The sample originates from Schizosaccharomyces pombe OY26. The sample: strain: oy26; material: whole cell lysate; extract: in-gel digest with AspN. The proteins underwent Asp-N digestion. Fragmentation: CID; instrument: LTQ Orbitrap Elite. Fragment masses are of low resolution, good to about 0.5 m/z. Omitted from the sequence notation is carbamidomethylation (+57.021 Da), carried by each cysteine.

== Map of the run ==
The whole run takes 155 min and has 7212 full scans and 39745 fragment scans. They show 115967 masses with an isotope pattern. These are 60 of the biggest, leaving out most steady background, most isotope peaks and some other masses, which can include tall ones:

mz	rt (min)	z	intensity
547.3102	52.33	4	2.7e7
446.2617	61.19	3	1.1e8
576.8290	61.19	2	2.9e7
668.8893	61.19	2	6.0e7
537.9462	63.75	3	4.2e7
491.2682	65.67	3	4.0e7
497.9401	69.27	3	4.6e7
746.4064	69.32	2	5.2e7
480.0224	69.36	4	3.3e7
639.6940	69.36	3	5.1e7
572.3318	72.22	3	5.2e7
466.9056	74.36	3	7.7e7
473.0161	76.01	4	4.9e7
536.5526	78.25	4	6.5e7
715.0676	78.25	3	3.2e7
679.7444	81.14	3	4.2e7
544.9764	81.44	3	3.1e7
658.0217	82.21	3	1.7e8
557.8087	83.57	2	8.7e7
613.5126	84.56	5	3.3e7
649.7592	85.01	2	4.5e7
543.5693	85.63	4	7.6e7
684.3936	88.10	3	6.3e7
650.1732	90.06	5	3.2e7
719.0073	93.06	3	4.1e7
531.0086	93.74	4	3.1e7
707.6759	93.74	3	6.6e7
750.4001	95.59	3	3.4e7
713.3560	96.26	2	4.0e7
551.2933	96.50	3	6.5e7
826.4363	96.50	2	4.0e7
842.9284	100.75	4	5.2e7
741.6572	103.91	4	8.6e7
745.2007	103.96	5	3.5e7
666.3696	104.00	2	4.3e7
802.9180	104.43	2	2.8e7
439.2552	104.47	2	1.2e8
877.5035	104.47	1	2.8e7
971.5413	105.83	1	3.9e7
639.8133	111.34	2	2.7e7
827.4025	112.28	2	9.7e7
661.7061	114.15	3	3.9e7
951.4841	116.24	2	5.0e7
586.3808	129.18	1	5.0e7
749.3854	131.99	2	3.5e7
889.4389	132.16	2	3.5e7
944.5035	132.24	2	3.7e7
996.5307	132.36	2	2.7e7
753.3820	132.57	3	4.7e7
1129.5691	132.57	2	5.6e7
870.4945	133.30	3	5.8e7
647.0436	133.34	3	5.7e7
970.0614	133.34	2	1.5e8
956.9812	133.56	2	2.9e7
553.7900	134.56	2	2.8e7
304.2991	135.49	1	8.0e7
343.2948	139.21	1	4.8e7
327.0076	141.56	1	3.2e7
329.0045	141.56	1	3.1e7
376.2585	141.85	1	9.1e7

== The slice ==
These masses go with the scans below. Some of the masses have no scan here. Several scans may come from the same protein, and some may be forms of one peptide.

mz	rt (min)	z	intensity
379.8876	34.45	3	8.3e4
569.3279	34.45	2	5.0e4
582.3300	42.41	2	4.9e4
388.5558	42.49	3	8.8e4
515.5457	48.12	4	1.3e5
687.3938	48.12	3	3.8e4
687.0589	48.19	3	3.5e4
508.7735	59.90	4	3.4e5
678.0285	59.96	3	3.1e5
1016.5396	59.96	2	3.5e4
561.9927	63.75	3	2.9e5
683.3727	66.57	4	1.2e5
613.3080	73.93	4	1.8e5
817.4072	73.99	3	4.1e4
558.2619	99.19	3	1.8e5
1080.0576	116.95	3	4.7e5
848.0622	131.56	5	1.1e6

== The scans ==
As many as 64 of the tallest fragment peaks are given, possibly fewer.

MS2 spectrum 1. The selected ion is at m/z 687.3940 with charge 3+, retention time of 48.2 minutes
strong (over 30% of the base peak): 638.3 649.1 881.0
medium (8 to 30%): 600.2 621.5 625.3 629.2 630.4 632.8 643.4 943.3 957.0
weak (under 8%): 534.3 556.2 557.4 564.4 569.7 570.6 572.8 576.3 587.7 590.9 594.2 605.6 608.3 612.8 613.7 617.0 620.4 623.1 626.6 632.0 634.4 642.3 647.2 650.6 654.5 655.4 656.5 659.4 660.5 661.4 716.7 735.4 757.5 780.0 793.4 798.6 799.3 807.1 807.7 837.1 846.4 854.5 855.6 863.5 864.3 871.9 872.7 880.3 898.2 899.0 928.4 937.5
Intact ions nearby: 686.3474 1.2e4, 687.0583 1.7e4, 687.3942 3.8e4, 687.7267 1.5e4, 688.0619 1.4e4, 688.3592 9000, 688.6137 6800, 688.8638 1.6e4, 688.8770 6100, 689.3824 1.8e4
Suggested sequence: DAISNKIRKTGRKLSGSVE isolated at M+1 95%
Protein: Stress response protein ish1 (ish1, Q9Y7X6)
Identified fragments: 625.3 [y17³⁺]; 629.2 [b6]; 638.3 [b18³⁺]; 649.1 [y18³⁺]; 881.0 [y16²⁺]; 957.0 [b18²⁺]

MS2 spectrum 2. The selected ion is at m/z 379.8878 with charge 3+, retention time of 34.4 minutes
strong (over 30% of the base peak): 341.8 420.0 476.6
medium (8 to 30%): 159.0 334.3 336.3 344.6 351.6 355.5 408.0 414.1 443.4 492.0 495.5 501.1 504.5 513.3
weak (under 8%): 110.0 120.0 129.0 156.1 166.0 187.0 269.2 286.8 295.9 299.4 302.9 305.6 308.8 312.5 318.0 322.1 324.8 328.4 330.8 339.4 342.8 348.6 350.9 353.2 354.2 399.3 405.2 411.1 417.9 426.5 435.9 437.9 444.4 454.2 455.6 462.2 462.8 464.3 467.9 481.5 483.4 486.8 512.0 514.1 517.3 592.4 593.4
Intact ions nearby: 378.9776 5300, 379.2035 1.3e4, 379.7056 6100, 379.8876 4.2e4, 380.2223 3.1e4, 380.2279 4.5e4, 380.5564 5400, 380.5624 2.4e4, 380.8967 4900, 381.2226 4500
Suggested sequence: DAIERLKRH 95%
Protein: Stress response protein ish1 (ish1, Q9Y7X6)
Identified fragments: 156.1 [y1]; 159.0 [a2]; 187.0 [b2]; 341.8 [y8³⁺]; 355.5 [y5²⁺]; 414.1 [b7²⁺]; 420.0 [y6²⁺]; 476.6 [y7²⁺]; 492.0 [b8²⁺]

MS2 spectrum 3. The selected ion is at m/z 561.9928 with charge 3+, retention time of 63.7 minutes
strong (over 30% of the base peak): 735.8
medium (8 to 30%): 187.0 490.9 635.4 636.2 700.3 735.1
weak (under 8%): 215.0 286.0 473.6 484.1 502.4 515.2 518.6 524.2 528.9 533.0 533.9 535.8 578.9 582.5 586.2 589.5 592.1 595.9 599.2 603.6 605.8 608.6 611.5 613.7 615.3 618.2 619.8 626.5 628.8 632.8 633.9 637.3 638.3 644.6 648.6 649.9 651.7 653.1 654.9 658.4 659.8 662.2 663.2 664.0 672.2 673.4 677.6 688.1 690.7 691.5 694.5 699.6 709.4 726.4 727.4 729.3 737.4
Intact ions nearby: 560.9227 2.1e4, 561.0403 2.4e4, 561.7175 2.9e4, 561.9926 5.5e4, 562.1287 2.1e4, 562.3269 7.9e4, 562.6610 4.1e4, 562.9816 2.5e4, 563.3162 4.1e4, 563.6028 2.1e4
Suggested sequence: DVAEIKLGENIQKVK 99%
Protein: Stress response protein ish1 (ish1, Q9Y7X6)
Identified fragments: 187.0 [a2]; 215.0 [b2]; 490.9 [y13³⁺]; 502.4 [y4]; 635.4 [y11²⁺]; 700.3 [y12²⁺]; 735.8 [y13²⁺]

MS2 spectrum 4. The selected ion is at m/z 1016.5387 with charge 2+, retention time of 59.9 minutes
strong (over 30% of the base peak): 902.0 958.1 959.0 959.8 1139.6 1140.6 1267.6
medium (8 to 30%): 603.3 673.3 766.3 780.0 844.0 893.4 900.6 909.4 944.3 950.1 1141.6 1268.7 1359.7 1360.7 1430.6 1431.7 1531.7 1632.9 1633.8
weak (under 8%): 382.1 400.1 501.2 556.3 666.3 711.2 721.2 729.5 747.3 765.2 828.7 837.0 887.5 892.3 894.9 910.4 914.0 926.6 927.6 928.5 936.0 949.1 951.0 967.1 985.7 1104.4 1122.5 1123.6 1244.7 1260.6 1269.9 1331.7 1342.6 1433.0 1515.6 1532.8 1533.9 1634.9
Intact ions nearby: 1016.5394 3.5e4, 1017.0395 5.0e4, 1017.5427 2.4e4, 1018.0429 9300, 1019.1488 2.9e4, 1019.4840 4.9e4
Suggested sequence: DGKVTTYKPNRVPSEEIV 99%
Protein: Adenosine kinase (ado1, P78825)
Identified fragments: 382.1 [b4-H2O]; 400.1 [b4]; 501.2 [b5]; 673.3 [y6]; 747.3 [b7-H2O]; 765.2 [b7]; 766.3 [y13²⁺]; 893.4 [b8]; 950.1 [y17-H2O²⁺]; 958.1 [b17²⁺]; 959.0 [y17²⁺]; 1104.4 [b10]; 1122.5 [y10-NH3]; 1123.6 [y10-NH3 isotope]; 1139.6 [y10]; 1140.6 [y10 isotope]; 1260.6 [b11]; 1267.6 [y11]; 1268.7 [y11 isotope]; 1331.7 [a12]; 1342.6 [b12-NH3]; 1359.7 [b12]; 1360.7 [b12 isotope]; 1430.6 [y12]; 1431.7 [y12 isotope]; 1531.7 [y13]; 1532.8 [y13 isotope]; 1632.9 [y14]; 1633.8 [y14 isotope]

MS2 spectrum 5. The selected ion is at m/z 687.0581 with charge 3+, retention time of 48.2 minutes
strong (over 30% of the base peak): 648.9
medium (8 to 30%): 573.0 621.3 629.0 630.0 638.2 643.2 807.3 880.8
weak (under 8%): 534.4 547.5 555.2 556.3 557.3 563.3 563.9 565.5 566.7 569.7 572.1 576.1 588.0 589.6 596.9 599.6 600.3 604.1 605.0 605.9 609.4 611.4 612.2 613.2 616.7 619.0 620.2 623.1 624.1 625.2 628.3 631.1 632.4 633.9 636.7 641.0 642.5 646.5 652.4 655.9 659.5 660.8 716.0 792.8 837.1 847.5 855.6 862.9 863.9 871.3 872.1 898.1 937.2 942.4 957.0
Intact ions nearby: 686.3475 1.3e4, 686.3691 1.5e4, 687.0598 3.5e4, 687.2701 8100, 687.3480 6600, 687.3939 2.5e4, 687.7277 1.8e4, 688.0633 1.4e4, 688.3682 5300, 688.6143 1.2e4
Suggested sequence: DAISNKIRKTGRKLSGSVE 99%
Protein: Stress response protein ish1 (ish1, Q9Y7X6)
Identified fragments: 638.2 [b18³⁺]; 648.9 [y18³⁺]; 880.8 [y16²⁺]

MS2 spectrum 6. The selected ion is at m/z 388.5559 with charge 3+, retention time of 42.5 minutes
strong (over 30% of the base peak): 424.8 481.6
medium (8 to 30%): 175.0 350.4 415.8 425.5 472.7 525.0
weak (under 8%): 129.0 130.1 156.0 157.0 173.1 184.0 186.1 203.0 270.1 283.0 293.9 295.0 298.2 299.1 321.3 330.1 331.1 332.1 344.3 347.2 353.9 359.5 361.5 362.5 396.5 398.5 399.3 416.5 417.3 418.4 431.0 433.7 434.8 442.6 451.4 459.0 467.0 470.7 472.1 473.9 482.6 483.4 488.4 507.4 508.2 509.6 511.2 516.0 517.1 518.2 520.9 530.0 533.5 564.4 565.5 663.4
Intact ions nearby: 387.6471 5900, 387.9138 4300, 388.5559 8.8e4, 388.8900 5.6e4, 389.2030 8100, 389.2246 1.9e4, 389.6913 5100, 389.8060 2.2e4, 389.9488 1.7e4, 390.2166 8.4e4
Suggested sequence: DSIGKVFNRK 99%
Protein: Stress response protein ish1 (ish1, Q9Y7X6)
Identified fragments: 175.0 [a2]; 203.0 [b2]; 350.4 [y9³⁺]; 415.8 [y7-H2O²⁺]; 417.3 [y3]; 418.4 [y3 isotope]; 424.8 [y7²⁺]; 472.7 [y8-NH3²⁺ or y8-H2O²⁺]; 481.6 [y8²⁺]; 525.0 [y9²⁺]; 564.4 [y4]; 565.5 [y4 isotope]; 663.4 [y5]

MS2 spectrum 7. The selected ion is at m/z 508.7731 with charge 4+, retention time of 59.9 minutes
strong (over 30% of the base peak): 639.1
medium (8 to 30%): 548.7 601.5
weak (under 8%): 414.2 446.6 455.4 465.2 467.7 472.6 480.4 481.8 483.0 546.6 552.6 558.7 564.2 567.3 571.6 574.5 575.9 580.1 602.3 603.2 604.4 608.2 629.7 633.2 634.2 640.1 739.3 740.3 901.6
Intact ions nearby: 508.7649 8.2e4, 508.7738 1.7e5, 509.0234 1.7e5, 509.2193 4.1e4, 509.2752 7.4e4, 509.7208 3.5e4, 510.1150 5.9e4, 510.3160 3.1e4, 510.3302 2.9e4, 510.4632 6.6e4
Suggested sequence: DGKVTTYKPNRVPSEEIV 90%
Protein: Adenosine kinase (ado1, P78825)
Identified fragments: 601.5 [b16³⁺]; 639.1 [b17³⁺]; 901.6 [b16²⁺]

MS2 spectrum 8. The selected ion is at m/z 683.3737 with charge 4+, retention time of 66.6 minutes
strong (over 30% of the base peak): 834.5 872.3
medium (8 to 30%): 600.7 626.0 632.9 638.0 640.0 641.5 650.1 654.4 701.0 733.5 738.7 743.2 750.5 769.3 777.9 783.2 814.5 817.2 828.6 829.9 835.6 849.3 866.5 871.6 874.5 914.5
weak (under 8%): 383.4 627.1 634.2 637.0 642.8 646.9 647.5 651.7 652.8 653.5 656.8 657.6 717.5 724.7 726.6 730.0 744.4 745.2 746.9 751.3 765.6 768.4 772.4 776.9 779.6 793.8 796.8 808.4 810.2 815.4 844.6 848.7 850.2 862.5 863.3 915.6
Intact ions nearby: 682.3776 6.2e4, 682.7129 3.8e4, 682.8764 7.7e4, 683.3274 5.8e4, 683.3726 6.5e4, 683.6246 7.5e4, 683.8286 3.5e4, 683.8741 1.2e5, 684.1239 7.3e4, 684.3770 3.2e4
Suggested sequence: DATIVAKDGKVTTYKPNRVPSEEIV 98%
Protein: Adenosine kinase (ado1, P78825)
Identified fragments: 600.7 [b12²⁺]; 640.0 [y17³⁺]; 772.4 [y7]; 814.5 [b8]; 815.4 [b8 isotope]; 817.2 [y14²⁺]; 834.5 [b23³⁺]; 866.5 [y15²⁺]; 871.6 [b9]

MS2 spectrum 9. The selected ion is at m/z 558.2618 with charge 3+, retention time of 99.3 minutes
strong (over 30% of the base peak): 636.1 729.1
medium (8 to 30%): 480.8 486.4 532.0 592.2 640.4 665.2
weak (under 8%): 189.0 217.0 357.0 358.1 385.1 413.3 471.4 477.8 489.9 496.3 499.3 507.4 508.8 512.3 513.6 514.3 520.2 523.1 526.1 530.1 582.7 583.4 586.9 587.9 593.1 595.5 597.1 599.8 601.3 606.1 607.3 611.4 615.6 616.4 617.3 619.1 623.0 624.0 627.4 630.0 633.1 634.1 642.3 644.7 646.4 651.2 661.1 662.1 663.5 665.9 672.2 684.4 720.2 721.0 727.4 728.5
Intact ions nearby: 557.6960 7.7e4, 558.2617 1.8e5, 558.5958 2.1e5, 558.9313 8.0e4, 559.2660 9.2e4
Suggested sequence: DTWSDNELRTWLH 99%
Protein: Stress response protein ish1 (ish1, Q9Y7X6)
Identified fragments: 486.4 [y11³⁺]; 592.2 [y9²⁺]; 636.1 [y10²⁺]; 729.1 [y11²⁺]

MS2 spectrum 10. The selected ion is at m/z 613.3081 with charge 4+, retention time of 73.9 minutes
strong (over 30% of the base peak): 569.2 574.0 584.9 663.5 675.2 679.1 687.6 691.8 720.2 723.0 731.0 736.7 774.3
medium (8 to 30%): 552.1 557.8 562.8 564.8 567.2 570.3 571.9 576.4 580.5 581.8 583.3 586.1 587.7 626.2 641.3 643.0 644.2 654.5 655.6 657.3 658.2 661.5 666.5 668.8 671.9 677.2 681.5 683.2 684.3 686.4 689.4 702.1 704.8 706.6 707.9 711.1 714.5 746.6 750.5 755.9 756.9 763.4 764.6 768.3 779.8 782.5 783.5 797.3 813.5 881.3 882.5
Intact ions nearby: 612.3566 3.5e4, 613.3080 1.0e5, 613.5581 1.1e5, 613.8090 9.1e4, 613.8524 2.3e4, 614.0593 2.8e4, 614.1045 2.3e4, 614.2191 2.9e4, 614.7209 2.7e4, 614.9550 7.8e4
Suggested sequence: DKWSGHNLNSWLGKKTESSYL 99%
Protein: Stress response protein ish1 (ish1, Q9Y7X6)
Identified fragments: 584.9 [b15³⁺]; 663.5 [b11²⁺]; 720.2 [b12²⁺]; 736.7 [y19³⁺]; 813.5 [y14²⁺]

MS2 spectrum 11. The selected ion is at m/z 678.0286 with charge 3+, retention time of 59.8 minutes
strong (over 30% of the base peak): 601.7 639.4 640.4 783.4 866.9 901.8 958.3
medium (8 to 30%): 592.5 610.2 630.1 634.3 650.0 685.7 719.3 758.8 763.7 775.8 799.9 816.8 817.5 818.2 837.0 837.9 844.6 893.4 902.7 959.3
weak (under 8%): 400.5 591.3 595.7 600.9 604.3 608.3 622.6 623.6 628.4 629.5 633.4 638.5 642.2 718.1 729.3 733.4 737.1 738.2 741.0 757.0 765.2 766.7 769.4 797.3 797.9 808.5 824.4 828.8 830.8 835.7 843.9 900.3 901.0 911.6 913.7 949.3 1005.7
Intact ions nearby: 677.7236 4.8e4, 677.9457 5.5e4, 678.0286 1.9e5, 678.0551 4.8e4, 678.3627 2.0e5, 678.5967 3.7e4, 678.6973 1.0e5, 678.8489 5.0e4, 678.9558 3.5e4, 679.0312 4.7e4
The same neutral mass as scan 7, at another charge and at about the same time. Shared peaks include scan 7's b16²⁺, b16³⁺ and b17³⁺.
Suggested sequence: DGKVTTYKPNRVPSEEIV 99%
Protein: Adenosine kinase (ado1, P78825)
Identified fragments: 601.7 [b16³⁺]; 634.3 [y11²⁺]; 639.4 [b17³⁺]; 765.2 [b7]; 816.8 [y14²⁺]; 837.0 [b15²⁺]; 866.9 [y15²⁺]; 893.4 [b8]; 901.8 [b16²⁺]; 958.3 [b17²⁺]

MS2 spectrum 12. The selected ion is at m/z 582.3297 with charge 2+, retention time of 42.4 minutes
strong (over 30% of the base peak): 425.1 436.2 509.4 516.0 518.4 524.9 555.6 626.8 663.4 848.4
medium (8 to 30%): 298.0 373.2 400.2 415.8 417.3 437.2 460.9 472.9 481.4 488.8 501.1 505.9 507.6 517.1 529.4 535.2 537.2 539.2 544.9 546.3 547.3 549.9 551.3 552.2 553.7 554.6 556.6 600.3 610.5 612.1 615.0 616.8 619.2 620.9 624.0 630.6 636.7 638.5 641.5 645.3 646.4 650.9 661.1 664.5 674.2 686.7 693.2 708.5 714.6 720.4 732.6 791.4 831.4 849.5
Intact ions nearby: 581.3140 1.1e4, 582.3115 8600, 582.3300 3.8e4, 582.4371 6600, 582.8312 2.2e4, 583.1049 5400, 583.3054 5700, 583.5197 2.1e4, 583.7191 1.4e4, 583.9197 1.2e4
The same neutral mass as scan 6, at another charge and at about the same time. Recurring here: that scan's y3, y5, y7²⁺ and y9²⁺.
Suggested sequence: DSIGKVFNRK 99%
Protein: Stress response protein ish1 (ish1, Q9Y7X6)
Identified fragments: 298.0 [b3-H2O]; 373.2 [b4]; 417.3 [y3]; 425.1 [y7²⁺]; 509.4 [b9²⁺]; 524.9 [y9²⁺]; 546.3 [y4-H2O]; 600.3 [b6]; 663.4 [y5]; 664.5 [y5 isotope]; 791.4 [y6]; 848.4 [y7]; 849.5 [y7 isotope]

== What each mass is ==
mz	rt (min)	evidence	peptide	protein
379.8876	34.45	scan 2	DAIERLKRH	ish1
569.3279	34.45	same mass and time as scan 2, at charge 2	DAIERLKRH	ish1
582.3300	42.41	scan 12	DSIGKVFNRK	ish1
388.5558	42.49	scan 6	DSIGKVFNRK	ish1
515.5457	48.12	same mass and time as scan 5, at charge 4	DAISNKIRKTGRKLSGSVE	ish1
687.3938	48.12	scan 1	DAISNKIRKTGRKLSGSVE isolated at M+1	ish1
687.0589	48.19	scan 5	DAISNKIRKTGRKLSGSVE	ish1
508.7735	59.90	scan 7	DGKVTTYKPNRVPSEEIV	ado1
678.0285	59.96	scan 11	DGKVTTYKPNRVPSEEIV	ado1
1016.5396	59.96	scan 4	DGKVTTYKPNRVPSEEIV	ado1
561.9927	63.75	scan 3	DVAEIKLGENIQKVK	ish1
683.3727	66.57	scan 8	DATIVAKDGKVTTYKPNRVPSEEIV	ado1
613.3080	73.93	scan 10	DKWSGHNLNSWLGKKTESSYL	ish1
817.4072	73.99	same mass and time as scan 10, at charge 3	DKWSGHNLNSWLGKKTESSYL	ish1
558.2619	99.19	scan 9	DTWSDNELRTWLH	ish1
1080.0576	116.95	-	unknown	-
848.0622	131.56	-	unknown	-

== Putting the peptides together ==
- Scans 1, 2, 3, 5, 6, 9, 10 and 12: 6 peptides of Stress response protein ish1 (ish1, Q9Y7X6). These scans cover residues 71-110, 188-200, 590-608 and 642-656 of its 684 residues.
- Scans 4, 7, 8 and 11: 2 peptides of Adenosine kinase (ado1, P78825). These scans cover residues 261-285 of its 340 residues.